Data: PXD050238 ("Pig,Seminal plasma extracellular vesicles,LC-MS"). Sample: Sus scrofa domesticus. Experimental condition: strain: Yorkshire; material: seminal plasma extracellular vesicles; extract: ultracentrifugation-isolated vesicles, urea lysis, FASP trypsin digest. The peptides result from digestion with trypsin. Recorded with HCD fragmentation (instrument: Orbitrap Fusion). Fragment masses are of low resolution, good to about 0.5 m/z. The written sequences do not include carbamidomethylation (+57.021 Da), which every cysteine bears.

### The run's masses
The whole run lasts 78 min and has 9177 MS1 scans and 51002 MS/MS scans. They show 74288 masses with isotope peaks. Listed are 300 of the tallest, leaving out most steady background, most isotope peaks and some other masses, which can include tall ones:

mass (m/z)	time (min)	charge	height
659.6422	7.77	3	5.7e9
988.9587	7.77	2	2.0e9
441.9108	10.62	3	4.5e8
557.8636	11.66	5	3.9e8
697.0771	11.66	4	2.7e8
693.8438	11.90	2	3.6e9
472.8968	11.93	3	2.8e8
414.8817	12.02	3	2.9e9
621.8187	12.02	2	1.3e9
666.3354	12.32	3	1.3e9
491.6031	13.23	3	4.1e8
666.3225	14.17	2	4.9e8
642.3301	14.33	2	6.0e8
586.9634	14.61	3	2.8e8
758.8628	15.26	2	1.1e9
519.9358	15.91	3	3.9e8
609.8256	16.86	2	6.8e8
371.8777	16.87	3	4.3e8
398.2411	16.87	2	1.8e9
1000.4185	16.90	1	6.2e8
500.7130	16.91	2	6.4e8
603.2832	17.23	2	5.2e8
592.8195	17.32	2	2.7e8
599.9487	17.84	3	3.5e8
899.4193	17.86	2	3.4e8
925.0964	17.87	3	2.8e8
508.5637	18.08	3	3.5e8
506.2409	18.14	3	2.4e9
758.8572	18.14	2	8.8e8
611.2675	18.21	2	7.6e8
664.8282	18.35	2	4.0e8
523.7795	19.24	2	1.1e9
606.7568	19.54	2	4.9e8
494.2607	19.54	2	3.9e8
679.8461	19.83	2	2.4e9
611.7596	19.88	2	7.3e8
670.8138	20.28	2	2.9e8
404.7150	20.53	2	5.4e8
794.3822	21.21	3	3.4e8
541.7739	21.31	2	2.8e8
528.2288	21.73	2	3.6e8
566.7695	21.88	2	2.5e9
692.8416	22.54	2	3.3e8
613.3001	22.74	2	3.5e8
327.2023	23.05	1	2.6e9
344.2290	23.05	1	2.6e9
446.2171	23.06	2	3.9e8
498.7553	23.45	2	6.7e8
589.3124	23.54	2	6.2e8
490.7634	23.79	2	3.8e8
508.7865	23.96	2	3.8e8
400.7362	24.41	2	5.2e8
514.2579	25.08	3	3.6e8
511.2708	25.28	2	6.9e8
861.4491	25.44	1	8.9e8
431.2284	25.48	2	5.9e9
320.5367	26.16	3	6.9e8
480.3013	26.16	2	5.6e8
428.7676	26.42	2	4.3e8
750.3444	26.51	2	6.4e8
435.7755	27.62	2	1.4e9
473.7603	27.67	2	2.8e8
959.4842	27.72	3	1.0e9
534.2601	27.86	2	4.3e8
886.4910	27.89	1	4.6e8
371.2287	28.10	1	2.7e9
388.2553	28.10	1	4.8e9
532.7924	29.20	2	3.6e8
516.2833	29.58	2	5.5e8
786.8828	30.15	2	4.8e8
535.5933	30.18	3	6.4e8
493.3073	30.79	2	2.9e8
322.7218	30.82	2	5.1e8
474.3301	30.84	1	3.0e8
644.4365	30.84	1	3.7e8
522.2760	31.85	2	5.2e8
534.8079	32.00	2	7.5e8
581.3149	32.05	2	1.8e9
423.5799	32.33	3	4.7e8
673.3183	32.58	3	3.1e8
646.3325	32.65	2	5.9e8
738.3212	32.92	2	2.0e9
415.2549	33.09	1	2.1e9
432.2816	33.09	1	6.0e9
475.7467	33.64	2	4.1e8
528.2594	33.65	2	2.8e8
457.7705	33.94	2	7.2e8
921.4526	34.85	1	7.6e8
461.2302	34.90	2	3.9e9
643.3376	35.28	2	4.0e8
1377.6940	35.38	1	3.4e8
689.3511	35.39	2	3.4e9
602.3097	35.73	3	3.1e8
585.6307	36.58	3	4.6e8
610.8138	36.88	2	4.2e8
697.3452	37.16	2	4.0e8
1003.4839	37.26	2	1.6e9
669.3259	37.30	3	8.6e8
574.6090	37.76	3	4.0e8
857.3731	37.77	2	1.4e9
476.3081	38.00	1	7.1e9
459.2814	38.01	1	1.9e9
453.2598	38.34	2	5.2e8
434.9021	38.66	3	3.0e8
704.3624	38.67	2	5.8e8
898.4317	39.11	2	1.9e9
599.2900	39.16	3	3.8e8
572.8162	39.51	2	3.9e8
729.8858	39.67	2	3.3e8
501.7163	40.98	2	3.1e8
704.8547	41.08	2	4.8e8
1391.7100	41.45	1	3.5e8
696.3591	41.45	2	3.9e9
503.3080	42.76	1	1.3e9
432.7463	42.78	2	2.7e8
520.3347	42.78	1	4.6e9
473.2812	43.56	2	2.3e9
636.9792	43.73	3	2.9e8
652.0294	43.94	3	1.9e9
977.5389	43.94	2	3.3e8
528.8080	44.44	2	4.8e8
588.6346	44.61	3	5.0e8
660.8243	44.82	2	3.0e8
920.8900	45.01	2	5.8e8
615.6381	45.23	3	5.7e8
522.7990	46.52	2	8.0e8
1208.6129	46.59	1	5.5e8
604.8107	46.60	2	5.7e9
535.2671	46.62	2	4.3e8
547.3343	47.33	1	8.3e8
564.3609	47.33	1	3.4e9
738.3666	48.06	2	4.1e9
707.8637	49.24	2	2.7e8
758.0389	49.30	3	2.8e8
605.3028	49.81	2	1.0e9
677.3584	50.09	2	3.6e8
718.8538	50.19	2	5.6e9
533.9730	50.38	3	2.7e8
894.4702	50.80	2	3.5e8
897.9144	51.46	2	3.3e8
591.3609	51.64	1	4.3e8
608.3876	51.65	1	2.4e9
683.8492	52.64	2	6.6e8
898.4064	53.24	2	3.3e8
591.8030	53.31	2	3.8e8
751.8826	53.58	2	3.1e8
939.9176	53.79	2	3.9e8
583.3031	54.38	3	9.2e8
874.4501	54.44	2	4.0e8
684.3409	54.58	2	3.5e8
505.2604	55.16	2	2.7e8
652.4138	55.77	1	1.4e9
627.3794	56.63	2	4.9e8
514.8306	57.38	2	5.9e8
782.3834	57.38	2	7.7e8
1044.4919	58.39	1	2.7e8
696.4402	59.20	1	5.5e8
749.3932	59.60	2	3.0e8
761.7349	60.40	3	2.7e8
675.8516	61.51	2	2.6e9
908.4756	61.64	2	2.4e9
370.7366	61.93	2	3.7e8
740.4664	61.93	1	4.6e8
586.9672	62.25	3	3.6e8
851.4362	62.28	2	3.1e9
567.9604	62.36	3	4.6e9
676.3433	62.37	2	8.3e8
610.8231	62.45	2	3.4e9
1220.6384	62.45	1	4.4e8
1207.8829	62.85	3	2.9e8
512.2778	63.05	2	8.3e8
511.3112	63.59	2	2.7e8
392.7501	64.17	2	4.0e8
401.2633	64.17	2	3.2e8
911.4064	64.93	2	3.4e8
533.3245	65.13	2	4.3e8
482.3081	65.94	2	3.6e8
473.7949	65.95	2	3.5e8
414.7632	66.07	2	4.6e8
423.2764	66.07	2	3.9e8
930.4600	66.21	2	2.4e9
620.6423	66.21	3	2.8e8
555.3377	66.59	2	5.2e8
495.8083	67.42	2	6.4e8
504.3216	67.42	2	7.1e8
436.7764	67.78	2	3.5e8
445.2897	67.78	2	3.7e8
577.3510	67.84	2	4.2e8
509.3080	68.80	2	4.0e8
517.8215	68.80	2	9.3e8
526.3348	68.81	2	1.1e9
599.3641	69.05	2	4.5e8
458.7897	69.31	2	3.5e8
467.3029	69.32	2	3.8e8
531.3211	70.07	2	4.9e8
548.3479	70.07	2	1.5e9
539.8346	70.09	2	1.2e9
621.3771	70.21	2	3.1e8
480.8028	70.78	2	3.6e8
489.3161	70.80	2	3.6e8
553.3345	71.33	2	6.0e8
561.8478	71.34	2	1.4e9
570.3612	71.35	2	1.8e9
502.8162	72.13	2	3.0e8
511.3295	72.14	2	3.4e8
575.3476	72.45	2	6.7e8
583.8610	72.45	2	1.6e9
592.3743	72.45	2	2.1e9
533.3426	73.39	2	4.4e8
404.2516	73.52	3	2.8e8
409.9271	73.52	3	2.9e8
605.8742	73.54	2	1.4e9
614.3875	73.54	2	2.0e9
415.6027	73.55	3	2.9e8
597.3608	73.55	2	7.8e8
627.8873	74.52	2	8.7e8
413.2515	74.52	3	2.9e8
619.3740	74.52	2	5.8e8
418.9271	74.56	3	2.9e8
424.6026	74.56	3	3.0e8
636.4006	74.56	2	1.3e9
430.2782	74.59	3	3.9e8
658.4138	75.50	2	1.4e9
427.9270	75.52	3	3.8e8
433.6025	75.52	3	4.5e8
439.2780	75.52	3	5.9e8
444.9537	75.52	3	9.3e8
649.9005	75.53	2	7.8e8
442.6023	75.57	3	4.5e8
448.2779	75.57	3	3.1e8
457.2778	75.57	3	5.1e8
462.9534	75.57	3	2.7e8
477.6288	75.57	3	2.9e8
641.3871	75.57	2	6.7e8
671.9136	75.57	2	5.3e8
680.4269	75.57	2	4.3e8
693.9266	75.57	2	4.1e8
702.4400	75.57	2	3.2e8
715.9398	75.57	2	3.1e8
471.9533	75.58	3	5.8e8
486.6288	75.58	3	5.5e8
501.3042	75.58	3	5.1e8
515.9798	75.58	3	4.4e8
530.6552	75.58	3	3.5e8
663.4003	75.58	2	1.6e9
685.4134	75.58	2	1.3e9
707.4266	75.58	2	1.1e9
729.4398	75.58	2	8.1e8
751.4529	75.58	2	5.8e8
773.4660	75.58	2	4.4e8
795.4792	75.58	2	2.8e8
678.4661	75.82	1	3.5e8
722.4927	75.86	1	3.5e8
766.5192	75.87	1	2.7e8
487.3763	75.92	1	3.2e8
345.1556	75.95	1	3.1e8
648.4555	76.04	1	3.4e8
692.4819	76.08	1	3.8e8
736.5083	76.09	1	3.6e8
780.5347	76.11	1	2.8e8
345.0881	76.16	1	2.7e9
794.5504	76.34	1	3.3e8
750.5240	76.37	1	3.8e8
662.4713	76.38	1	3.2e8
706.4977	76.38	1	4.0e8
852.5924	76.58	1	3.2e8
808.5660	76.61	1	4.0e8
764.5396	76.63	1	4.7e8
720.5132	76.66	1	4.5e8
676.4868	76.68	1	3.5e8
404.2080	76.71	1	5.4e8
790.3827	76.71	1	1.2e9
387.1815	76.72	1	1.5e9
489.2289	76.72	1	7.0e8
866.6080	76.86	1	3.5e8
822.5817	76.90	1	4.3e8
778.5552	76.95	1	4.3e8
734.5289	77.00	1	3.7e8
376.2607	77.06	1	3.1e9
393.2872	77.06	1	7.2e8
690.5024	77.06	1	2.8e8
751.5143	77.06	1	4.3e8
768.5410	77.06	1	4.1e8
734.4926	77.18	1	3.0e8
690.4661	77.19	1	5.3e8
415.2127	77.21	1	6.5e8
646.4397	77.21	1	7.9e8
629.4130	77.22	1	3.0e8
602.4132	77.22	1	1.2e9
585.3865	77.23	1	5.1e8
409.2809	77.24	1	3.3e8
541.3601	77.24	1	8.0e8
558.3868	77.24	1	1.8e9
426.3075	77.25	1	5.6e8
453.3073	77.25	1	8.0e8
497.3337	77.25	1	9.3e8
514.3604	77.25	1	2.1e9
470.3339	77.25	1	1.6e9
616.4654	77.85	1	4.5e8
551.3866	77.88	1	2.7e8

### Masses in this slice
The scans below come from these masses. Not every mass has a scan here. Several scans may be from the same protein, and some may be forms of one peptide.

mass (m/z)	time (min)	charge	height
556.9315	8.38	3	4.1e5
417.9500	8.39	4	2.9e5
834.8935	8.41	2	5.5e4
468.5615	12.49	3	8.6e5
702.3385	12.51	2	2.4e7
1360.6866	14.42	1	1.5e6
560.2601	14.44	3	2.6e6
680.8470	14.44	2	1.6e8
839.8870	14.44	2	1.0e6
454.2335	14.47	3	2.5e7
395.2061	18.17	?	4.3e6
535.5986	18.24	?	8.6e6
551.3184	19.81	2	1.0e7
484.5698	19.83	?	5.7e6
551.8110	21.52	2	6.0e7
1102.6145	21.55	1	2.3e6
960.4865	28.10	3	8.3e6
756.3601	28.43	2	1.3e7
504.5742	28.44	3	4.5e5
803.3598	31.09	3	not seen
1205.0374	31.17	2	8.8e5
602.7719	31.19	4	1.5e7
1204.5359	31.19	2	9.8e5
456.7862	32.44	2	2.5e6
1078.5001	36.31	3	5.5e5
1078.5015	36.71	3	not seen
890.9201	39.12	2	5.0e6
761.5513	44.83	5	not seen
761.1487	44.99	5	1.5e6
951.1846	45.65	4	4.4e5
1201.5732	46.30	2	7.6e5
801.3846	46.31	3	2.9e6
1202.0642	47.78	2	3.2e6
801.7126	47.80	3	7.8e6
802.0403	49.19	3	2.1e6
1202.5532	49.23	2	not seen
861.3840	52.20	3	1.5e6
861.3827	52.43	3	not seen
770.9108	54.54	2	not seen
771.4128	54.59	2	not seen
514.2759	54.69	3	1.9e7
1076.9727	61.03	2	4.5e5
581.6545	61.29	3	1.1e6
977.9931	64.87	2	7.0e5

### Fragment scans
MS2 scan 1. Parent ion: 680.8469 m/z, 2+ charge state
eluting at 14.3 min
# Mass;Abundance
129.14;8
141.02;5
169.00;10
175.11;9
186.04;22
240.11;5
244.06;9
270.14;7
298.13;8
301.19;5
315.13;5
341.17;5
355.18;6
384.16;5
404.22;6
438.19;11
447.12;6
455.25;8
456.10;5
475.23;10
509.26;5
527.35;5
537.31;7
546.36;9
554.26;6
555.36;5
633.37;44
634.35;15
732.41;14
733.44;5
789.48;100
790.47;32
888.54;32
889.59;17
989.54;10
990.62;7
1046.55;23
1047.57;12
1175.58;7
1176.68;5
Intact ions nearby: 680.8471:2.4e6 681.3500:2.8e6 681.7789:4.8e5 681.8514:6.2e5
First choice: ANEGTVGVSAATQR
Probability correct: 0.99
Competing matches: none found
Fragment assignments: 175.11 is y1, 404.22 is y3, 475.23 is y4, 546.36 is y5, 633.37 is y6, 732.41 is y7, 789.48 is y8, 888.54 is y9, 989.54 is y10, 1046.55 is y11, 1175.58 is y12, 186.04 is b2, 315.13 is b3, 169.00 is b2-NH3, 298.13 is b3-NH3, 355.18 is b4-NH3, 455.25 is b5-H2O, 554.26 is b6-H2O, 634.35 is y6 13C, 733.44 is y7 13C, 790.47 is y8 13C, 889.59 is y9 13C, 990.62 is y10 13C, 1047.57 is y11 13C, 1176.68 is y12 13C

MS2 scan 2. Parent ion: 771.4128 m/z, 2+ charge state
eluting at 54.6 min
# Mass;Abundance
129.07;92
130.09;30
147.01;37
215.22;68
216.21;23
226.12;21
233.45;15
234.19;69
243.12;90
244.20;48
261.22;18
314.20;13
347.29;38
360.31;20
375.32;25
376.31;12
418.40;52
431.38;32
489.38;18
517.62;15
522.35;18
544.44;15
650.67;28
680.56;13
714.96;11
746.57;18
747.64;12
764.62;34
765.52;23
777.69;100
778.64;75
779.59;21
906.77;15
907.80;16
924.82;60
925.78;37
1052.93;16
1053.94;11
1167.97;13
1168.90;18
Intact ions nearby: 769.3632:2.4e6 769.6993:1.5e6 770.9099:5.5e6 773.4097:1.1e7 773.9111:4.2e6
First choice: LEMDKFPYVALSK via the M+1 peak
Probability correct: 0.99
Competing matches: none found
Fragment assignments: 147.01 is y1, 234.19 is y2, 347.29 is y3, 418.40 is y4, 517.62 is y5, 680.56 is y6, 777.69 is y7, 924.82 is y8, 1052.93 is y9, 1167.97 is y10, 243.12 is b2, 489.38 is b4, 764.62 is b6, 431.38 is b7^2, 129.07 is y1-H2O, 746.57 is b6-H2O, 215.22 is a2, 925.78 is y8 13C, 1053.94 is y9 13C

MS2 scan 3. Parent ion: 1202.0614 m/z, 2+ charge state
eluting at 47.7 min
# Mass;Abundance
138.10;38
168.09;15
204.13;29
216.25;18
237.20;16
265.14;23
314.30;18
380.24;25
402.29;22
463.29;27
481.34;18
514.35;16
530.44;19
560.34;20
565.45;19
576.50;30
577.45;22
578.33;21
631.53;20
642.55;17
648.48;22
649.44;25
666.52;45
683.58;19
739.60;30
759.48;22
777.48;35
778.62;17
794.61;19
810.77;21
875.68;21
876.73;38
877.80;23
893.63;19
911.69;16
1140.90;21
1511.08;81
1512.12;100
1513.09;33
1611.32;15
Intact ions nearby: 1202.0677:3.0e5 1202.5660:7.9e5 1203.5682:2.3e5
First choice: TYN(+0.98)TNAQVPDSAGTATAYLCGVK
Probability correct: 0.95
Competing matches: none found
Fragment assignments: 576.50 is y5, 739.60 is y6, 810.77 is y7, 911.69 is y8, 1140.90 is y11, 1511.08 is y15, 265.14 is b2, 380.24 is b3, 481.34 is b4, 666.52 is b6, 794.61 is b7, 893.63 is b8, 648.48 is b6-H2O, 649.44 is b6-NH3, 777.48 is b7-NH3, 875.68 is b8-H2O, 876.73 is b8-NH3, 237.20 is a2, 463.29 is y4 or b4-H2O, 778.62 is b7-NH3 13C, 877.80 is b8-NH3 13C

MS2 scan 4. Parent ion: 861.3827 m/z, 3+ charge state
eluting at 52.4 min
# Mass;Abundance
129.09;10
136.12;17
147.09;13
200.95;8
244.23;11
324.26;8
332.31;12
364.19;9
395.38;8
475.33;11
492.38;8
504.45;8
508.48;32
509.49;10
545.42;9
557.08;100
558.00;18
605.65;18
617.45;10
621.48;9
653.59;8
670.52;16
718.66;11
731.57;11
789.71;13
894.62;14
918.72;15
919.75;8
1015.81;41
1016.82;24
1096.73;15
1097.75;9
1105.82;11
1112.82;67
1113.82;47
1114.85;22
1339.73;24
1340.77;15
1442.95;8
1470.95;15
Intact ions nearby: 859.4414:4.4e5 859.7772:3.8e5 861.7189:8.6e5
First choice: SADRDWYSDNEMPPEALIQGCK
Probability correct: 0.99
Competing matches: none found
Fragment assignments: 492.38 is y4, 605.65 is y5, 718.66 is y6, 789.71 is y7, 395.38 is y7^2, 918.72 is y8, 1015.81 is y9, 508.48 is y9^2, 1112.82 is y10, 557.08 is y10^2, 545.42 is b5, 731.57 is b6, 894.62 is b7, 1096.73 is b9, 1339.73 is b11, 670.52 is b11^2, 1470.95 is b12, 919.75 is y8 13C, 1016.82 is y9 13C, 1097.75 is b9 13C, 1113.82 is y10 13C, 1340.77 is b11 13C

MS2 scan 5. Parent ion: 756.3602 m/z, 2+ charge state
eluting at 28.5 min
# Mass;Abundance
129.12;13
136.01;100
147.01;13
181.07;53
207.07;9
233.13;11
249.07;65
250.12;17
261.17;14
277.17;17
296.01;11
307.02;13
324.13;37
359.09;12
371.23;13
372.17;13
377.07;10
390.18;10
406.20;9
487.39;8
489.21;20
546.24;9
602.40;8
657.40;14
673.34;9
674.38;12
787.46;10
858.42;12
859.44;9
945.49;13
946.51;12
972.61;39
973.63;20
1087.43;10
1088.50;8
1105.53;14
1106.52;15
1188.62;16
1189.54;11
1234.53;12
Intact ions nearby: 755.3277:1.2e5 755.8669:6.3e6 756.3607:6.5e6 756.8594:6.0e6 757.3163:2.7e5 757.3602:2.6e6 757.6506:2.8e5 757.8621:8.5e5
First choice: YCTDPTTAIVENK
Probability correct: 0.99
Competing matches: none found
Fragment assignments: 147.01 is y1, 261.17 is y2, 390.18 is y3, 489.21 is y4, 602.40 is y5, 673.34 is y6, 972.61 is y9, 1087.43 is y10, 1188.62 is y11, 324.13 is b2, 129.12 is y1-H2O, 372.17 is y3-H2O, 858.42 is y8-NH3, 296.01 is a2, 973.63 is y9 13C, 1088.50 is y10 13C, 1189.54 is y11 13C

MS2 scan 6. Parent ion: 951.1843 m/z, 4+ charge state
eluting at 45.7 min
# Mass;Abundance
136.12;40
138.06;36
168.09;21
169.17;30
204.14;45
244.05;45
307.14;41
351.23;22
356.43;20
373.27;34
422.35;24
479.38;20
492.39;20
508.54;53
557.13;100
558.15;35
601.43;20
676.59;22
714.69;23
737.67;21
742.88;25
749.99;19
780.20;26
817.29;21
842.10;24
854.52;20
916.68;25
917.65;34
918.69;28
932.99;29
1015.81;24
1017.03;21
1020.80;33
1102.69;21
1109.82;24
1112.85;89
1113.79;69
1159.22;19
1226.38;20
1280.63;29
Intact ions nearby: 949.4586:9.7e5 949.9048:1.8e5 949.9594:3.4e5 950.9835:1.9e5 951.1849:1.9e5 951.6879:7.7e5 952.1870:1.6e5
Compared with scan 4, the neutral mass is about 1219.58 Da heavier. The peaks in common include scan 4's y4, y9, y9^2, y10 and y10^2.
First choice: VNHATPSAAYAHSADRDWYSDNEMPPEALIQGCK
Probability correct: 0.60
Competing matches: none found
Fragment assignments: 307.14 is y2, 492.39 is y4, 1015.81 is y9, 508.54 is y9^2, 1112.85 is y10, 557.13 is y10^2, 351.23 is b3, 422.35 is b4, 136.12 is imm. Y, 1113.79 is y10 13C

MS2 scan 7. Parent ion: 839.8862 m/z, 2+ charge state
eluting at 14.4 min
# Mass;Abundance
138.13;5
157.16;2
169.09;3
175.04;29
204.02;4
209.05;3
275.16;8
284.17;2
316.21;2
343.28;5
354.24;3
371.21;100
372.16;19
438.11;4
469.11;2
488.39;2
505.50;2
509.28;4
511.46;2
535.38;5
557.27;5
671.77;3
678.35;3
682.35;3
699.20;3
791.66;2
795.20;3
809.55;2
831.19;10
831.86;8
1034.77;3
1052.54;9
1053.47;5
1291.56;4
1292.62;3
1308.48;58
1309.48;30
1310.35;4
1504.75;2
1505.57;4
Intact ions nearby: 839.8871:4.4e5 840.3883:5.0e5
First choice: NCYATPSGDRADPVR
Probability correct: 0.99
Competing matches: none found
Fragment assignments: 175.04 is y1, 371.21 is y3, 557.27 is y5, 535.38 is y10^2, 275.16 is b2, 438.11 is b3, 509.28 is b4, 1308.48 is b12, 1504.75 is b14, 157.16 is y1-H2O, 354.24 is y3-NH3, 1052.54 is y10-NH3, 1291.56 is b12-NH3, 831.19 is precursor-H2O^2, 372.16 is y3 13C, 1053.47 is y10-NH3 13C, 1292.62 is b12-NH3 13C, 1309.48 is b12 13C

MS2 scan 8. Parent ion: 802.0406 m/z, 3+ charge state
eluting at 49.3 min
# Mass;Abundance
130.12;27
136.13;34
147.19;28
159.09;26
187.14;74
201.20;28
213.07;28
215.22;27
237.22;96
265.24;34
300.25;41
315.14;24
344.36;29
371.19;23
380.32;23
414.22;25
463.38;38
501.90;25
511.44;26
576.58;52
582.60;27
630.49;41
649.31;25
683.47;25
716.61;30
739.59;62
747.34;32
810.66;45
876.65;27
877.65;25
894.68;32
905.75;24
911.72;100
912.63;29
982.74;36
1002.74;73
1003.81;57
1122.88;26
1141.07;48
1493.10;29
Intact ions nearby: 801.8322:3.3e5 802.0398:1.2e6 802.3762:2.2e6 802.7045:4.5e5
Relative to scan 3, the neutral mass is about 0.99 Da heavier. Recurring here: that scan's b2, b3, y5, y6, y7, y8 and y11.
First choice: TYN(+0.98)TN(+0.98)AQVPDSAGTATAYLCGVK
Probability correct: 0.80
Competing matches: TYN(+0.98)TNAQ(+0.98)VPDSAGTATAYLCGVK, probability 0.15
Fragment assignments for the leading candidate: 147.19 is y1, 463.38 is y4, 576.58 is y5, 739.59 is y6, 810.66 is y7, 911.72 is y8, 982.74 is y9, 1141.07 is y11, 265.24 is b2, 380.32 is b3, 894.68 is b8, 649.31 is b6-H2O, 876.65 is b8-H2O, 237.22 is a2, 747.34 is b15^2 or y15-H2O^2, 136.13 is imm. Y, 912.63 is y8 13C

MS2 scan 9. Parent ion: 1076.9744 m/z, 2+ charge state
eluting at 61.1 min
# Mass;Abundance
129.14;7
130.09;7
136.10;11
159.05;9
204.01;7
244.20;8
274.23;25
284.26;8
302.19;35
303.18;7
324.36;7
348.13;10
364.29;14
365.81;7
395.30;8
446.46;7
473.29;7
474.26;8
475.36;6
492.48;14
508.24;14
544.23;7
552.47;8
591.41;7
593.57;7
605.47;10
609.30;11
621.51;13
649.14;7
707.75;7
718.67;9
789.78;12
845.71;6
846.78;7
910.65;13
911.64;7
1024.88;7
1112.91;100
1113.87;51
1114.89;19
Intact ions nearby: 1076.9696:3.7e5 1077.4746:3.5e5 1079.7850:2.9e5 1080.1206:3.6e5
Compared with scan 4, the neutral mass is about 429.19 Da lighter. The peaks in common include scan 4's y4, y5, y6, y7 and y10. Moved by the same mass: that scan's b6 to 302.19 (b2 here), b11 to 910.65 (b7 here).
First choice: DWYSDNEMPPEALIQGCK
Probability correct: 0.99
Competing matches: none found
Fragment assignments: 364.29 is y3, 492.48 is y4, 605.47 is y5, 718.67 is y6, 789.78 is y7, 1112.91 is y10, 302.19 is b2, 552.47 is b4, 910.65 is b7, 284.26 is b2-H2O, 274.23 is a2, 136.10 is imm. Y, 159.05 is imm. W, 911.64 is b7 13C, 1113.87 is y10 13C

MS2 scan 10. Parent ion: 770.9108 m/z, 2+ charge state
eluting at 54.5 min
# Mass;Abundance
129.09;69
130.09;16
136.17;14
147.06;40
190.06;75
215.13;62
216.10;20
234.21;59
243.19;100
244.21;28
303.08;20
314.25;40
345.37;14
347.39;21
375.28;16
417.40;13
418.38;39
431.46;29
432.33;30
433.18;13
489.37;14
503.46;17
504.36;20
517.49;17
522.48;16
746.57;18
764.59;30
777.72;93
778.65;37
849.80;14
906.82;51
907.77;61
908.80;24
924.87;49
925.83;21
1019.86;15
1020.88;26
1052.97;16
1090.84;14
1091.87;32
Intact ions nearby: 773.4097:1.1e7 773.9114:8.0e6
First choice: LEMDKFPYVALSK
Probability correct: 0.99
Competing matches: none found
Fragment assignments: 147.06 is y1, 234.21 is y2, 347.39 is y3, 418.38 is y4, 517.49 is y5, 777.72 is y7, 924.87 is y8, 1052.97 is y9, 243.19 is b2, 489.37 is b4, 764.59 is b6, 431.46 is b7^2, 129.09 is y1-H2O, 746.57 is b6-H2O, 215.13 is a2, 136.17 is imm. Y, 778.65 is y7 13C, 925.83 is y8 13C

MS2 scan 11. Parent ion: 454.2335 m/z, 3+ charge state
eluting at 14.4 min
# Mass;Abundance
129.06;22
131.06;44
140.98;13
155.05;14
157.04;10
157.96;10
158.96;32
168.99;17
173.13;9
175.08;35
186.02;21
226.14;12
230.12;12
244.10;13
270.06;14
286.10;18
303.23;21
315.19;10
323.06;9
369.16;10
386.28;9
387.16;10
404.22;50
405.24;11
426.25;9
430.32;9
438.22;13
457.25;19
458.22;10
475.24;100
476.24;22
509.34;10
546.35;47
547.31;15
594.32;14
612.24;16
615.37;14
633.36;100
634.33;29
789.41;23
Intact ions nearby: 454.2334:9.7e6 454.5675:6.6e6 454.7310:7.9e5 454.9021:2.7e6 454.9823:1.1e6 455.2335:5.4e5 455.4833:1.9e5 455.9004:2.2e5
The same neutral mass as scan 1, in a different charge state and at about the same time. Recurring here: scan 1's b2, y1, y3, y4, y5, y6 and y8.
First choice: ANEGTVGVSAATQR
Probability correct: 0.99
Competing matches: none found
Fragment assignments: 175.08 is y1, 303.23 is y2, 404.22 is y3, 475.24 is y4, 546.35 is y5, 633.36 is y6, 789.41 is y8, 186.02 is b2, 286.10 is y2-NH3, 387.16 is y3-NH3, 457.25 is y4-H2O, 315.19 is b3 or b7^2, 386.28 is y8-H2O^2 or y3-H2O, 405.24 is y3 13C, 476.24 is y4 13C, 547.31 is y5 13C, 634.33 is y6 13C

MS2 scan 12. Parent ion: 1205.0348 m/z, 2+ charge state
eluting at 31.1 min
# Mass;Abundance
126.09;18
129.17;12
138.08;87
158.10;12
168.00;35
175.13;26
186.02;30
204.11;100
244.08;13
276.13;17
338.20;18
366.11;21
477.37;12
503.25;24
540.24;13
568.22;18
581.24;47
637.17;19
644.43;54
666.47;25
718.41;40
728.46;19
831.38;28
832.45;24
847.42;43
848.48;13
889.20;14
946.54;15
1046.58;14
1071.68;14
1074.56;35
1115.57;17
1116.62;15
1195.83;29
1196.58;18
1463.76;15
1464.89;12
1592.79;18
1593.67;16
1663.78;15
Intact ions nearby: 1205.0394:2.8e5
First choice: STENAELAENCDKDLHGWYR via the M+1 peak
Probability correct: 0.98
Competing matches: none found
Fragment assignments: 175.13 is y1, 338.20 is y2, 581.24 is y4, 718.41 is y5, 831.38 is y6, 946.54 is y7, 1074.56 is y8, 1463.76 is y11, 1592.79 is y12, 1663.78 is y13, 889.20 is y14^2, 503.25 is b5, 158.10 is y1-NH3, 666.47 is y10-H2O^2, 728.46 is b7-NH3, 1195.83 is precursor-H2O^2, 1464.89 is y11 13C, 1593.67 is y12 13C

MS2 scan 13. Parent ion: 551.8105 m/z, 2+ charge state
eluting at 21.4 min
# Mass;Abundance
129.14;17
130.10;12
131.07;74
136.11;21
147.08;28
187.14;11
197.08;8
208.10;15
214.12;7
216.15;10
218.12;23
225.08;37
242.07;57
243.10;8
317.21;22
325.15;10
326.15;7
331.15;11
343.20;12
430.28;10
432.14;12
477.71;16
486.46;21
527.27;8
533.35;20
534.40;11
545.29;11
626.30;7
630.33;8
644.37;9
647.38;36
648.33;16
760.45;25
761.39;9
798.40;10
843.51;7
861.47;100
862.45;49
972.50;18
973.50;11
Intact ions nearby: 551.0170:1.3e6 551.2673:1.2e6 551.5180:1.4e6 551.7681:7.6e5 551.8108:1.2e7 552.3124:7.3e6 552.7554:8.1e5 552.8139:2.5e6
First choice: LQTLNTN(+0.98)VAK
Probability correct: 0.98
Competing matches: none found
Fragment assignments: 147.08 is y1, 218.12 is y2, 317.21 is y3, 432.14 is y4, 533.35 is y5, 647.38 is y6, 760.45 is y7, 861.47 is y8, 242.07 is b2, 343.20 is b3, 129.14 is y1-H2O, 630.33 is y6-NH3, 843.51 is y8-H2O, 972.50 is y9-NH3, 225.08 is b2-NH3, 325.15 is b3-H2O, 214.12 is a2, 648.33 is y6 13C, 761.39 is y7 13C, 862.45 is y8 13C, 973.50 is y9-NH3 13C

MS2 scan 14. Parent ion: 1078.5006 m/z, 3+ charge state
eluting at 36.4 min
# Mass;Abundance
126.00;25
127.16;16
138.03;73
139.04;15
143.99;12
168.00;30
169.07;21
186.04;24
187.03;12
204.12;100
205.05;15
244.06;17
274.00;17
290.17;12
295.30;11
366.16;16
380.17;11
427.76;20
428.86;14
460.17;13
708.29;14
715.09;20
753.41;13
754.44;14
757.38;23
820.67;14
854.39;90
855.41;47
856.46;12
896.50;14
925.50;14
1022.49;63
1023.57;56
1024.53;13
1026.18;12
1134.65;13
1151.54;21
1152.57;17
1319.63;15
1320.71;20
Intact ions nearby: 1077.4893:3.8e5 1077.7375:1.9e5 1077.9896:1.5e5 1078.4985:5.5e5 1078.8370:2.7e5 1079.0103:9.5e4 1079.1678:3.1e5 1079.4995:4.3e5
First choice: GEGESPPVNETEEAAGATGDAIEPAPPGQGAEAK
Probability correct: 0.90
Competing matches: none found
Fragment assignments: 757.38 is y8, 854.39 is y9, 427.76 is y9^2, 925.50 is y10, 1022.49 is y11, 1151.54 is y12, 754.44 is y16^2, 244.06 is b3, 460.17 is b5, 753.41 is b8, 855.41 is y9 13C, 1152.57 is y12 13C

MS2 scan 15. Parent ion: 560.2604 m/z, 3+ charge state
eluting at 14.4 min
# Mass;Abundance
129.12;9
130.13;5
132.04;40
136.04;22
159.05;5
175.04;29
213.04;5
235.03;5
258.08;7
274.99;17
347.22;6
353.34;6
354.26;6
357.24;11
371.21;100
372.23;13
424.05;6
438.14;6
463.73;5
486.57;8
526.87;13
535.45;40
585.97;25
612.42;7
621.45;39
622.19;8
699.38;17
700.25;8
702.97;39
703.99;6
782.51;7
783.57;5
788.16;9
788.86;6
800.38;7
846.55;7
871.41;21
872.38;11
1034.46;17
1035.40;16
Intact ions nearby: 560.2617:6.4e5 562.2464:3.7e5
Same neutral mass as scan 7, in a different charge state and at about the same time. Shared peaks include scan 7's b2, b3, y1, y3 and y10^2.
First choice: NCYATPSGDRADPVR
Probability correct: 0.99
Competing matches: none found
Fragment assignments: 175.04 is y1, 371.21 is y3, 486.57 is y9^2, 535.45 is y10^2, 585.97 is y11^2, 621.45 is y12^2, 702.97 is y13^2, 274.99 is b2, 438.14 is b3, 612.42 is y12-H2O^2, 258.08 is b2-NH3, 357.24 is y6^2 or y10^3, 136.04 is imm. Y, 372.23 is y3 13C

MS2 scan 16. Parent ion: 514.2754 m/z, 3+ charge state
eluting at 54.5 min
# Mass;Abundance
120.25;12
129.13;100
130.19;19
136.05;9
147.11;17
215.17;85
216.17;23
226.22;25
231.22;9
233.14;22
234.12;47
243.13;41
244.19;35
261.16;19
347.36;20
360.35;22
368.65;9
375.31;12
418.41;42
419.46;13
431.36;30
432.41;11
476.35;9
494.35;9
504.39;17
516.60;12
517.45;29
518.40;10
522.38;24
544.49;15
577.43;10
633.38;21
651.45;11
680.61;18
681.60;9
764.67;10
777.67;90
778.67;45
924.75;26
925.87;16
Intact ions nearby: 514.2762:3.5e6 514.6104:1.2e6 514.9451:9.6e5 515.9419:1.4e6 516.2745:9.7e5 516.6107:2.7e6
The same neutral mass as scan 10, in a different charge state and at about the same time. Recurring here: that scan's b7^2, y1, y2, y3, y4, y5, y7 and y8.
First choice: LEMDKFPYVALSK
Probability correct: 0.99
Competing matches: none found
Fragment assignments: 147.11 is y1, 234.12 is y2, 347.36 is y3, 418.41 is y4, 517.45 is y5, 680.61 is y6, 777.67 is y7, 924.75 is y8, 243.13 is b2, 764.67 is b6, 431.36 is b7^2, 129.13 is y1-H2O, 215.17 is a2, 120.25 is imm. F, 136.05 is imm. Y, 419.46 is y4 13C, 518.40 is y5 13C, 681.60 is y6 13C, 778.67 is y7 13C, 925.87 is y8 13C

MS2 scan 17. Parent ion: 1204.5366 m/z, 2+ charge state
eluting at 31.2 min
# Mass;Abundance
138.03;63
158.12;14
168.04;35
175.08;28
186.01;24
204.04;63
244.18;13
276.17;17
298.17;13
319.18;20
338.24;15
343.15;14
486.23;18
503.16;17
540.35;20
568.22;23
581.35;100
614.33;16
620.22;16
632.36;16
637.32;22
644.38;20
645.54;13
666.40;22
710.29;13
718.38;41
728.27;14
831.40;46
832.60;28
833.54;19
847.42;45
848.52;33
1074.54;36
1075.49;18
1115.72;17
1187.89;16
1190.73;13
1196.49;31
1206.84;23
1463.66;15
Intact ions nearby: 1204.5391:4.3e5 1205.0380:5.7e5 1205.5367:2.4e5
First choice: STENAELAENCDKDLHGWYR
Probability correct: 0.99
Competing matches: none found
Fragment assignments: 175.08 is y1, 338.24 is y2, 581.35 is y4, 718.38 is y5, 831.40 is y6, 1074.54 is y8, 1463.66 is y11, 503.16 is b5, 632.36 is b6, 158.12 is y1-NH3, 666.40 is y10-H2O^2, 486.23 is b5-NH3, 614.33 is b6-H2O, 728.27 is b7-NH3, 1196.49 is precursor-NH3^2, 1075.49 is y8 13C

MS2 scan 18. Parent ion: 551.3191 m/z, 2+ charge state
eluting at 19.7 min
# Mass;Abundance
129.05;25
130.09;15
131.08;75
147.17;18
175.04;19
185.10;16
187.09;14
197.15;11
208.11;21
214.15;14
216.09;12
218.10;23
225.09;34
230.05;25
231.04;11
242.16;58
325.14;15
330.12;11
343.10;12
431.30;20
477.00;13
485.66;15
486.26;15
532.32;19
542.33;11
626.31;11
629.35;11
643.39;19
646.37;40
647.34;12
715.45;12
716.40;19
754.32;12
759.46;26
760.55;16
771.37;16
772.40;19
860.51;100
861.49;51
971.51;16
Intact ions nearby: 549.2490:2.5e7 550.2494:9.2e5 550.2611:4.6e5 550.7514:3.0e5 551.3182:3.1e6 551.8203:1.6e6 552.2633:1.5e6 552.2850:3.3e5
Against scan 13, this peptide measures about 0.98 Da lighter. Recurring here: that scan's b2, b3, y1 and y2.
First choice: LQTLNTNVAK
Probability correct: 0.99
Competing matches: none found
Fragment assignments: 147.17 is y1, 218.10 is y2, 431.30 is y4, 532.32 is y5, 646.37 is y6, 759.46 is y7, 860.51 is y8, 242.16 is b2, 343.10 is b3, 129.05 is y1-H2O, 629.35 is y6-NH3, 971.51 is y9-NH3, 225.09 is b2-NH3, 325.14 is b3-H2O, 214.15 is a2, 643.39 is a6, 647.34 is y6 13C, 760.55 is y7 13C, 861.49 is y8 13C

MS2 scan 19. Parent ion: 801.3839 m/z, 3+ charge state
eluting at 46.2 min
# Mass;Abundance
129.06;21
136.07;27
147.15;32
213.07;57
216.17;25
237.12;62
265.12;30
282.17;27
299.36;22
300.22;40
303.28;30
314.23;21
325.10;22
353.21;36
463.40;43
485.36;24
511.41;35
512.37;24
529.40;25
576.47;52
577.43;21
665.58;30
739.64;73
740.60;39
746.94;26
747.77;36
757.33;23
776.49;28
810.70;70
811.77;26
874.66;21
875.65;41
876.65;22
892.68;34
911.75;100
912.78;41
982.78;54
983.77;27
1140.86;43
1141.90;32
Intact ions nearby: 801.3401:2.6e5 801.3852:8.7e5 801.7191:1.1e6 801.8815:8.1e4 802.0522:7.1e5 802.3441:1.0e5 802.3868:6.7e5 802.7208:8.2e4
Compared with scan 3, this peptide measures about 0.98 Da lighter. Recurring here: that scan's y5, y6, y7, y8 and y11.
First choice: TYNTNAQVPDSAGTATAYLCGVK
Probability correct: 0.99
Competing matches: none found
Fragment assignments: 463.40 is y4, 576.47 is y5, 739.64 is y6, 810.70 is y7, 911.75 is y8, 982.78 is y9, 1140.86 is y11, 665.58 is b6, 892.68 is b8, 776.49 is b7-NH3, 874.66 is b8-H2O, 875.65 is b8-NH3, 740.60 is y6 13C, 811.77 is y7 13C, 876.65 is b8-NH3 13C, 912.78 is y8 13C, 983.77 is y9 13C, 1141.90 is y11 13C

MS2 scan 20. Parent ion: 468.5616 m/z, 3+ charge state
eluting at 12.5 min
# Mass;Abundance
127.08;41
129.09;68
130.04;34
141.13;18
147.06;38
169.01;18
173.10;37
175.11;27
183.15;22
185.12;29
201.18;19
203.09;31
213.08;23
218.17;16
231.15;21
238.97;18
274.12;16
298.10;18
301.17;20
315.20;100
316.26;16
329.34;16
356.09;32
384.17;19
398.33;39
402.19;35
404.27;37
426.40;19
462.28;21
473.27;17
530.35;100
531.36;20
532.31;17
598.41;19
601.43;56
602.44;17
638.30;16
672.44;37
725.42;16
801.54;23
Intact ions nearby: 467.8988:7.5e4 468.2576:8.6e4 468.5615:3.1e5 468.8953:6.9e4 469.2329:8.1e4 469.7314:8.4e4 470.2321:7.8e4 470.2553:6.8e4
First choice: GDVTTEEAAGASPAK
Probability correct: 0.99
Competing matches: none found
Fragment assignments: 147.06 is y1, 218.17 is y2, 315.20 is y3, 473.27 is y5, 530.35 is y6, 601.43 is y7, 301.17 is y7^2, 672.44 is y8, 801.54 is y9, 173.10 is b2, 129.09 is y1-H2O, 201.18 is y2-NH3, 402.19 is y4 or b8^2, 531.36 is y6 13C, 602.44 is y7 13C

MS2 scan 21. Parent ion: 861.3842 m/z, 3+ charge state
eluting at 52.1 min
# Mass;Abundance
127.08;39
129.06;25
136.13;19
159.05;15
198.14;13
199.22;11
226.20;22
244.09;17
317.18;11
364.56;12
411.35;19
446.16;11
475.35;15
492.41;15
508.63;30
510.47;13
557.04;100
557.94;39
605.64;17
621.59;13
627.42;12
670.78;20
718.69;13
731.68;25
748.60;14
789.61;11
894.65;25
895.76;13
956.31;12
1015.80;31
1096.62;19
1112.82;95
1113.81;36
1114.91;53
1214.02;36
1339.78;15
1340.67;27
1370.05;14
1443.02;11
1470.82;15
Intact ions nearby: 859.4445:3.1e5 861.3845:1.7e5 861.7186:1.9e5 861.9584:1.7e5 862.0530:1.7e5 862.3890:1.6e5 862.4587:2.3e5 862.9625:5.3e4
The same precursor as scan 4 and at about the same time. Shared peaks include scan 4's y4, y5, y6, y7, y9, y9^2, y10 and y10^2.
First choice: SADRDWYSDNEMPPEALIQGCK
Probability correct: 0.99
Competing matches: none found
Fragment assignments: 364.56 is y3, 492.41 is y4, 605.64 is y5, 718.69 is y6, 789.61 is y7, 1015.80 is y9, 508.63 is y9^2, 1112.82 is y10, 557.04 is y10^2, 731.68 is b6, 894.65 is b7, 1096.62 is b9, 1339.78 is b11, 1470.82 is b12, 475.35 is y4-NH3, 895.76 is b7 13C, 1113.81 is y10 13C

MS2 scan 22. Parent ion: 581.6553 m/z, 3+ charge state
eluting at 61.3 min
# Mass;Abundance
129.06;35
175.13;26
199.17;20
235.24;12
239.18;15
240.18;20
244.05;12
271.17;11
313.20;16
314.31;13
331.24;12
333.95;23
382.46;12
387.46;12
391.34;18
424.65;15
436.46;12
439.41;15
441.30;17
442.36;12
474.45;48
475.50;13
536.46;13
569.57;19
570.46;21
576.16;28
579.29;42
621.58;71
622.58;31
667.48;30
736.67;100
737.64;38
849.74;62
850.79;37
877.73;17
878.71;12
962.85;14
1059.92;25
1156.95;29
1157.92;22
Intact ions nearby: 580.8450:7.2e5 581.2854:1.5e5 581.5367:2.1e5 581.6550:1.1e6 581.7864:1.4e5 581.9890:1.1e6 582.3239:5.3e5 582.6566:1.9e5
First choice: QSDQKPPLLDFSVLR
Probability correct: 0.99
Competing matches: none found
Fragment assignments: 175.13 is y1, 387.46 is y3, 474.45 is y4, 621.58 is y5, 736.67 is y6, 849.74 is y7, 962.85 is y8, 1059.92 is y9, 1156.95 is y10, 579.29 is y10^2, 331.24 is b3, 391.34 is b7^2, 313.20 is b3-H2O, 441.30 is b4-H2O, 569.57 is b5-H2O, 667.48 is b6-NH3, 382.46 is b7-H2O^2, 475.50 is y4 13C, 622.58 is y5 13C, 737.64 is y6 13C, 850.79 is y7 13C, 1157.92 is y10 13C

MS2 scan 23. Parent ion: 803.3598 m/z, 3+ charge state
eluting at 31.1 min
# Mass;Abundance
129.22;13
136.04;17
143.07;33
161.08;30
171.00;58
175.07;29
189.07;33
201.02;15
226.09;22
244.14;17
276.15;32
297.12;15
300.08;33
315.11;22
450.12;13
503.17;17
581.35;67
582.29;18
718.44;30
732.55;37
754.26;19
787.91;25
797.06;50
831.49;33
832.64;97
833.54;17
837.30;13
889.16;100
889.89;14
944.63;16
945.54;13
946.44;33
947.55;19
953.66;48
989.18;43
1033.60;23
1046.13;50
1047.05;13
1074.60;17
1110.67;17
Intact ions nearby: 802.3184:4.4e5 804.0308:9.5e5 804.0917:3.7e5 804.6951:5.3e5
Same neutral mass as scan 17, at another charge and at about the same time. Shared peaks include that scan's b5, y1, y4, y5, y6 and y8.
First choice: STENAELAENCDKDLHGWYR
Probability correct: 0.99
Competing matches: none found
Fragment assignments: 175.07 is y1, 581.35 is y4, 718.44 is y5, 831.49 is y6, 946.44 is y7, 1074.60 is y8, 732.55 is y11^2, 797.06 is y12^2, 832.64 is y13^2, 889.16 is y14^2, 953.66 is y15^2, 989.18 is y16^2, 1046.13 is y17^2, 1110.67 is y18^2, 189.07 is b2, 503.17 is b5, 787.91 is y12-H2O^2, 944.63 is y15-H2O^2, 161.08 is a2, 136.04 is imm. Y, 582.29 is y4 13C, 947.55 is y7 13C

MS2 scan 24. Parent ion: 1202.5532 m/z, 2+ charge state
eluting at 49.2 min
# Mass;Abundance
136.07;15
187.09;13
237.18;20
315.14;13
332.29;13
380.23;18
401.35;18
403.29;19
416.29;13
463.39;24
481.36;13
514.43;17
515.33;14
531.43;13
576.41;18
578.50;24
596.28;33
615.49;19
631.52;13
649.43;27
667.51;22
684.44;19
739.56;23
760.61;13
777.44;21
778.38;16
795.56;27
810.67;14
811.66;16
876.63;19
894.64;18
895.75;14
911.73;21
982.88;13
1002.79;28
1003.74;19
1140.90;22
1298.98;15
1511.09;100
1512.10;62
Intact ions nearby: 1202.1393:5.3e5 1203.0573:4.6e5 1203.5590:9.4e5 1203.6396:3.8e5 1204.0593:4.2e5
Against scan 3, the neutral mass is about 0.98 Da heavier. Shared peaks include scan 3's b3, b4, y5, y6, y7, y8, y11 and y15.
First choice: TYN(+0.98)TN(+0.98)AQVPDSAGTATAYLCGVK
Probability correct: 0.95
Competing matches: none found
Fragment assignments: 576.41 is y5, 739.56 is y6, 810.67 is y7, 911.73 is y8, 982.88 is y9, 1140.90 is y11, 1298.98 is y13, 1511.09 is y15, 380.23 is b3, 481.36 is b4, 596.28 is b5, 667.51 is b6, 795.56 is b7, 894.64 is b8, 578.50 is b5-H2O, 649.43 is b6-H2O, 777.44 is b7-H2O, 876.63 is b8-H2O, 237.18 is a2, 463.39 is y4 or b4-H2O, 136.07 is imm. Y, 1512.10 is y15 13C

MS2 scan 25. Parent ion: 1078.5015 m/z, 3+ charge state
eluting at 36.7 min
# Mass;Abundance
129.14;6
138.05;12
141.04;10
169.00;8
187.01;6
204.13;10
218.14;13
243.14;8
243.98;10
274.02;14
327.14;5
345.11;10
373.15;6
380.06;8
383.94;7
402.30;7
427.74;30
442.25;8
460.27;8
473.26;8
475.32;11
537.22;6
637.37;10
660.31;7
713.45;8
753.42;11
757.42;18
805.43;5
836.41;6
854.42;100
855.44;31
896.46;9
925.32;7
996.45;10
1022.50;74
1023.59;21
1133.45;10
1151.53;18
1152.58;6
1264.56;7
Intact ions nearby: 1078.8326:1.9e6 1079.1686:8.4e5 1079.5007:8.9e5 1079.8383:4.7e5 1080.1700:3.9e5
The same precursor as scan 14 and at about the same time. Recurring here: scan 14's b3, b5, b8, y8, y9, y9^2, y11 and y12.
First choice: GEGESPPVNETEEAAGATGDAIEPAPPGQGAEAK
Probability correct: 0.90
Competing matches: none found
Fragment assignments: 218.14 is y2, 475.32 is y5, 660.31 is y7, 757.42 is y8, 854.42 is y9, 427.74 is y9^2, 1022.50 is y11, 1151.53 is y12, 1264.56 is y13, 187.01 is b2, 243.98 is b3, 373.15 is b4, 460.27 is b5, 753.42 is b8, 996.45 is b10, 129.14 is y1-H2O, 836.41 is y9-H2O, 169.00 is b2-H2O, 442.25 is b5-H2O, 345.11 is a4, 855.44 is y9 13C, 1023.59 is y11 13C, 1152.58 is y12 13C

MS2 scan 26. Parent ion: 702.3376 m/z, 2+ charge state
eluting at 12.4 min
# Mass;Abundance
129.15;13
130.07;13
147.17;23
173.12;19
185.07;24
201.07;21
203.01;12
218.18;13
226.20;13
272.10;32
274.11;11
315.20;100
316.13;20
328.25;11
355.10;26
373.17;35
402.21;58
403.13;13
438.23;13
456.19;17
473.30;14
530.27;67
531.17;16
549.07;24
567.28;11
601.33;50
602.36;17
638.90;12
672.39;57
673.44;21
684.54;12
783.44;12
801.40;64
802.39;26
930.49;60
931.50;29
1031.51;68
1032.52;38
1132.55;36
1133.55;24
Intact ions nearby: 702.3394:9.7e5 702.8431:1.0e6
Same neutral mass as scan 20, at another charge and at about the same time. Recurring here: scan 20's y1, y2, y3, y5, y6, y7, y8 and y9.
First choice: GDVTTEEAAGASPAK
Probability correct: 0.99
Competing matches: none found
Fragment assignments: 147.17 is y1, 218.18 is y2, 315.20 is y3, 402.21 is y4, 473.30 is y5, 530.27 is y6, 601.33 is y7, 672.39 is y8, 801.40 is y9, 930.49 is y10, 1031.51 is y11, 1132.55 is y12, 567.28 is y12^2, 173.12 is b2, 272.10 is b3, 373.17 is b4, 129.15 is y1-H2O, 201.07 is y2-NH3, 783.44 is y9-H2O, 355.10 is b4-H2O, 456.19 is b5-H2O, 403.13 is y4 13C, 531.17 is y6 13C, 602.36 is y7 13C, 673.44 is y8 13C, 802.39 is y9 13C, 1032.52 is y11 13C, 1133.55 is y12 13C

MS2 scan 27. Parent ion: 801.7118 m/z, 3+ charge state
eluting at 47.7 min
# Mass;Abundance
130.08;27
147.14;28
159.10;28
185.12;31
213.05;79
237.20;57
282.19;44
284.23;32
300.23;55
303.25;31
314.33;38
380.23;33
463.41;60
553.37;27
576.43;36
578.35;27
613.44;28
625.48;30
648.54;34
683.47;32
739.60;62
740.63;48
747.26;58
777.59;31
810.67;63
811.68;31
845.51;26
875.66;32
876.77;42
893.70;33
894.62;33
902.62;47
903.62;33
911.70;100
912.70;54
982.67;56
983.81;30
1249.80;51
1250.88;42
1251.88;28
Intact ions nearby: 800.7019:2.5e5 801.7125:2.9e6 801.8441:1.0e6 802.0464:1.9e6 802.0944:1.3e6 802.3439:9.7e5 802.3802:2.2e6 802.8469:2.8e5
The same neutral mass as scan 3, in a different charge state and at about the same time. The peaks in common include scan 3's b3, b8, y5, y6, y7 and y8.
First choice: TYN(+0.98)TNAQVPDSAGTATAYLCGVK
Probability correct: 0.70
Competing matches: TYNTN(+0.98)AQVPDSAGTATAYLCGVK, probability 0.15
Fragment assignments for the leading candidate: 147.14 is y1, 303.25 is y3, 463.41 is y4, 576.43 is y5, 739.60 is y6, 810.67 is y7, 911.70 is y8, 982.67 is y9, 380.23 is b3, 893.70 is b8, 553.37 is b10^2, 747.26 is b15^2, 130.08 is y1-NH3, 578.35 is b5-NH3, 237.20 is a2, 811.68 is y7 13C, 912.70 is y8 13C, 983.81 is y9 13C

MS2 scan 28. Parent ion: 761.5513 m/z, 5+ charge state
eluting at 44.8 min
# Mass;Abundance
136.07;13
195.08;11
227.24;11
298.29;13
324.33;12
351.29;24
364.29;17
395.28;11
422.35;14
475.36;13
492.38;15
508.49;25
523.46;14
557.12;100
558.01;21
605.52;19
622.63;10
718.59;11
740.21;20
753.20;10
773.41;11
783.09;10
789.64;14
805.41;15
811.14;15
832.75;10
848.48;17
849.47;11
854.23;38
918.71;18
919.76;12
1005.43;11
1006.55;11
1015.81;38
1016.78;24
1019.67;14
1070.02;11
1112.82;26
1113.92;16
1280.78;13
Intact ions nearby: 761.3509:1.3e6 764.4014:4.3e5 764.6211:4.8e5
First choice: VNHATPSAAYAHSADRDWYSDNEMPPEALIQGCK via the M+2 peak
Probability correct: 0.90
Competing matches: none found
Fragment assignments: 364.29 is y3, 492.38 is y4, 605.52 is y5, 718.59 is y6, 789.64 is y7, 918.71 is y8, 1015.81 is y9, 508.49 is y9^2, 1112.82 is y10, 557.12 is y10^2, 622.63 is y11^2, 1019.67 is y17^2, 351.29 is b3, 422.35 is b4, 523.46 is b5, 811.14 is b22^3, 1005.43 is b27^3, 475.36 is y4-NH3, 832.75 is y21^3 or b9-NH3, 136.07 is imm. Y, 919.76 is y8 13C, 1016.78 is y9 13C, 1113.92 is y10 13C

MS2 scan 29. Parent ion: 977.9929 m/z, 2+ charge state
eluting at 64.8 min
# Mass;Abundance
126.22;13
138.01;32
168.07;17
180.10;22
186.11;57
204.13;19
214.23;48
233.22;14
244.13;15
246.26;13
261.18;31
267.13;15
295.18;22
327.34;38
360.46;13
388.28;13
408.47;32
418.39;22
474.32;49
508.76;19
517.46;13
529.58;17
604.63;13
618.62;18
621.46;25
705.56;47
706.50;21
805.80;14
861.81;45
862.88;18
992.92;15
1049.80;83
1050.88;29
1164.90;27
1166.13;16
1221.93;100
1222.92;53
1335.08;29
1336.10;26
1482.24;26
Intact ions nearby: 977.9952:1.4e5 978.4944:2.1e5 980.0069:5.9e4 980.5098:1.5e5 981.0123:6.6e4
First choice: NVIM(+15.99)FLGDGMGVSTVTAAR
Probability correct: 0.99
Competing matches: none found
Fragment assignments: 246.26 is y2, 418.39 is y4, 517.46 is y5, 618.62 is y6, 705.56 is y7, 861.81 is y9, 992.92 is y10, 1049.80 is y11, 1164.90 is y12, 1221.93 is y13, 1335.08 is y14, 214.23 is b2, 327.34 is b3, 474.32 is b4, 621.46 is b5, 604.63 is b5-NH3, 186.11 is a2, 862.88 is y9 13C, 1050.88 is y11 13C, 1222.92 is y13 13C, 1336.10 is y14 13C

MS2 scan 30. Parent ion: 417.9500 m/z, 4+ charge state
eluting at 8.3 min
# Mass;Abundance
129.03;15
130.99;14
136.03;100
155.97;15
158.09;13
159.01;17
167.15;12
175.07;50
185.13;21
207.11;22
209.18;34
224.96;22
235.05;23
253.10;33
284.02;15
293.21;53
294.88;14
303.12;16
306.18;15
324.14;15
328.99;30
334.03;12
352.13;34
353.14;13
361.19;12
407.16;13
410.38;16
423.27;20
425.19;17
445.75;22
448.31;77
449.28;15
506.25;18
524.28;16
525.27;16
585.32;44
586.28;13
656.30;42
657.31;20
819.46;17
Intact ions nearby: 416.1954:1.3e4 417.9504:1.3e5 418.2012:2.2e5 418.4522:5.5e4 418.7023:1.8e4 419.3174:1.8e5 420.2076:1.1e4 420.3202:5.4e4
First choice: VN(+0.98)HATPSAAYAHSADR
Probability correct: 0.95
Competing matches: none found
Fragment assignments: 175.07 is y1, 361.19 is y3, 448.31 is y4, 585.32 is y5, 293.21 is y5^2, 656.30 is y6, 328.99 is y6^2, 819.46 is y7, 445.75 is y8^2, 352.13 is b3, 423.27 is b4, 524.28 is b5, 158.09 is y1-NH3, 506.25 is b5-H2O, 324.14 is a3, 410.38 is y7^2 or y12-H2O^3, 136.03 is imm. Y, 449.28 is y4 13C, 586.28 is y5 13C, 657.31 is y6 13C

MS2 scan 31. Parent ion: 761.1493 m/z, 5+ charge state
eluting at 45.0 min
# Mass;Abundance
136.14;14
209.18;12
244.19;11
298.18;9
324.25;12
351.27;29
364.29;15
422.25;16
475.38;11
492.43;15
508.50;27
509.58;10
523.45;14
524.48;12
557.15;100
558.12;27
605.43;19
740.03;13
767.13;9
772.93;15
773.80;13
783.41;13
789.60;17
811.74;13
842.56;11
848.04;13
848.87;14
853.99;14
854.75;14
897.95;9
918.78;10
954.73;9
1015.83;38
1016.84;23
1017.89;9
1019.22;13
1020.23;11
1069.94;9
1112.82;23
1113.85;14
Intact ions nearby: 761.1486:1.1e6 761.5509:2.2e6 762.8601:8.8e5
Against scan 21, this peptide measures about 1219.58 Da heavier. The peaks in common include that scan's y3, y4, y5, y7, y9, y9^2, y10 and y10^2.
First choice: VNHATPSAAYAHSADRDWYSDNEMPPEALIQGCK
Probability correct: 0.90
Competing matches: none found
Fragment assignments: 364.29 is y3, 492.43 is y4, 605.43 is y5, 789.60 is y7, 1015.83 is y9, 508.50 is y9^2, 1112.82 is y10, 557.15 is y10^2, 351.27 is b3, 422.25 is b4, 523.45 is b5, 772.93 is b21^3, 853.99 is b23^3, 475.38 is y4-NH3, 136.14 is imm. Y, 1016.84 is y9 13C, 1113.85 is y10 13C

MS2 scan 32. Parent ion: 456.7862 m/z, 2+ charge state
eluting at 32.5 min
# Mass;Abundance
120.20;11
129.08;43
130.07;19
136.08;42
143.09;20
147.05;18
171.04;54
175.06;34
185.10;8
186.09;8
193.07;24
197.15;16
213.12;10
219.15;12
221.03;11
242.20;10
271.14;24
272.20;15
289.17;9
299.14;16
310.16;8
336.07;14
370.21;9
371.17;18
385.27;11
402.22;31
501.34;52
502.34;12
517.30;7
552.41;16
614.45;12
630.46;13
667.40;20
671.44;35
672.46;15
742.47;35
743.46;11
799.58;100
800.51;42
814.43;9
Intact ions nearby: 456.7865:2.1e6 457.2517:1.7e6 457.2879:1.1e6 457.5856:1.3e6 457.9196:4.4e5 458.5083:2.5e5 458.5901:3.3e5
First choice: IGAGLVLNR
Probability correct: 0.99
Competing matches: none found
Fragment assignments: 175.06 is y1, 289.17 is y2, 402.22 is y3, 501.34 is y4, 614.45 is y5, 671.44 is y6, 742.47 is y7, 799.58 is y8, 171.04 is b2, 242.20 is b3, 299.14 is b4, 385.27 is y3-NH3, 143.09 is a2, 271.14 is y2-H2O or a4, 502.34 is y4 13C, 672.46 is y6 13C, 743.46 is y7 13C, 800.51 is y8 13C

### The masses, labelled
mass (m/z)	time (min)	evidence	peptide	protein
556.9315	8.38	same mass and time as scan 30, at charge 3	VN(+0.98)HATPSAAYAHSADR	ALPL
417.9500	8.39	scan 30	VN(+0.98)HATPSAAYAHSADR	ALPL
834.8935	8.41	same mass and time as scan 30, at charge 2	VN(+0.98)HATPSAAYAHSADR	ALPL
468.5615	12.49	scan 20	GDVTTEEAAGASPAK	MARCKSL1
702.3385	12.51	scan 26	GDVTTEEAAGASPAK	MARCKSL1
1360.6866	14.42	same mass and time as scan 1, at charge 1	ANEGTVGVSAATQR	ALPL
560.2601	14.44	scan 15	NCYATPSGDRADPVR	GP2
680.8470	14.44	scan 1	ANEGTVGVSAATQR	ALPL
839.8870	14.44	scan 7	NCYATPSGDRADPVR	GP2
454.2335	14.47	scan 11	ANEGTVGVSAATQR	ALPL
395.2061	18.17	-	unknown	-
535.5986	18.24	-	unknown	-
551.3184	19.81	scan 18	LQTLNTNVAK	ALPL
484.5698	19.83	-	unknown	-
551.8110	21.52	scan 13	LQTLNTN(+0.98)VAK	ALPL
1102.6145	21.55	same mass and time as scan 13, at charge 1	LQTLNTN(+0.98)VAK	ALPL
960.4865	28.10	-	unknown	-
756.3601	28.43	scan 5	YCTDPTTAIVENK	GP2
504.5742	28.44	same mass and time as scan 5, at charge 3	YCTDPTTAIVENK	GP2
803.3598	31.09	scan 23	STENAELAENCDKDLHGWYR	GP2
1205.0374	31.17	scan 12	STENAELAENCDKDLHGWYR via the M+1 peak	GP2
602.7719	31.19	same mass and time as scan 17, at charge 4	STENAELAENCDKDLHGWYR	GP2
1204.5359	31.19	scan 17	STENAELAENCDKDLHGWYR	GP2
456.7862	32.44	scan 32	IGAGLVLNR	SLC16A6
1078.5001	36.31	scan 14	GEGESPPVNETEEAAGATGDAIEPAPPGQGAEAK	MARCKSL1
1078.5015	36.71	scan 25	GEGESPPVNETEEAAGATGDAIEPAPPGQGAEAK	MARCKSL1
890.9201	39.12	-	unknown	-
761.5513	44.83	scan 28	VNHATPSAAYAHSADRDWYSDNEMPPEALIQGCK via the M+2 peak	ALPL
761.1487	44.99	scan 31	VNHATPSAAYAHSADRDWYSDNEMPPEALIQGCK	ALPL
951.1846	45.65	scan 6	VNHATPSAAYAHSADRDWYSDNEMPPEALIQGCK (uncertain)	ALPL, if the peptide is right
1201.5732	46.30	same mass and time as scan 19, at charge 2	TYNTNAQVPDSAGTATAYLCGVK	ALPL
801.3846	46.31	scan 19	TYNTNAQVPDSAGTATAYLCGVK	ALPL
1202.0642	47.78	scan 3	TYN(+0.98)TNAQVPDSAGTATAYLCGVK	ALPL
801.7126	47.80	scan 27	TYN(+0.98)TNAQVPDSAGTATAYLCGVK (site uncertain)	ALPL
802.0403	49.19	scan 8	TYN(+0.98)TN(+0.98)AQVPDSAGTATAYLCGVK (site uncertain)	ALPL
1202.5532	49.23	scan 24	TYN(+0.98)TN(+0.98)AQVPDSAGTATAYLCGVK	ALPL
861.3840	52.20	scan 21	SADRDWYSDNEMPPEALIQGCK	ALPL
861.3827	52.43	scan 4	SADRDWYSDNEMPPEALIQGCK	ALPL
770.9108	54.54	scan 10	LEMDKFPYVALSK	ALPL
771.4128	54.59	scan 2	LEMDKFPYVALSK via the M+1 peak	ALPL
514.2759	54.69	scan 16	LEMDKFPYVALSK	ALPL
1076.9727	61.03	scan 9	DWYSDNEMPPEALIQGCK	ALPL
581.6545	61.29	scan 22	QSDQKPPLLDFSVLR	SLC16A6
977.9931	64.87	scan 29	NVIM(+15.99)FLGDGMGVSTVTAAR	ALPL

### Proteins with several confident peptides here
- Scans 1, 2, 3, 4, 8, 9, 10, 11, 13, 16, 18, 19, 21, 24, 27, 28, 29, 30 and 31: 9 peptides of Alkaline phosphatase (ALPL, A0A8D1WF37). These scans cover residues 354-382, 398-447 and 480-513 of its 835 residues. Scan 6 may belong here too.
- Scans 5, 7, 12, 15, 17 and 23: 3 peptides of Glycoprotein 2 (GP2, A0A8D1DW76). These scans cover residues 69-88, 170-182 and 395-409 of its 555 residues.
- Scans 14, 20, 25 and 26: 2 peptides of MARCKS-related protein (MARCKSL1, A0A4X1W0E6). These scans cover residues 11-25 and 54-87 of its 209 residues.
- Scans 22 and 32: 2 peptides of Monocarboxylate transporter 7 (SLC16A6, A0A4X1SSB6). These scans cover residues 301-315 and 370-378 of its 548 residues.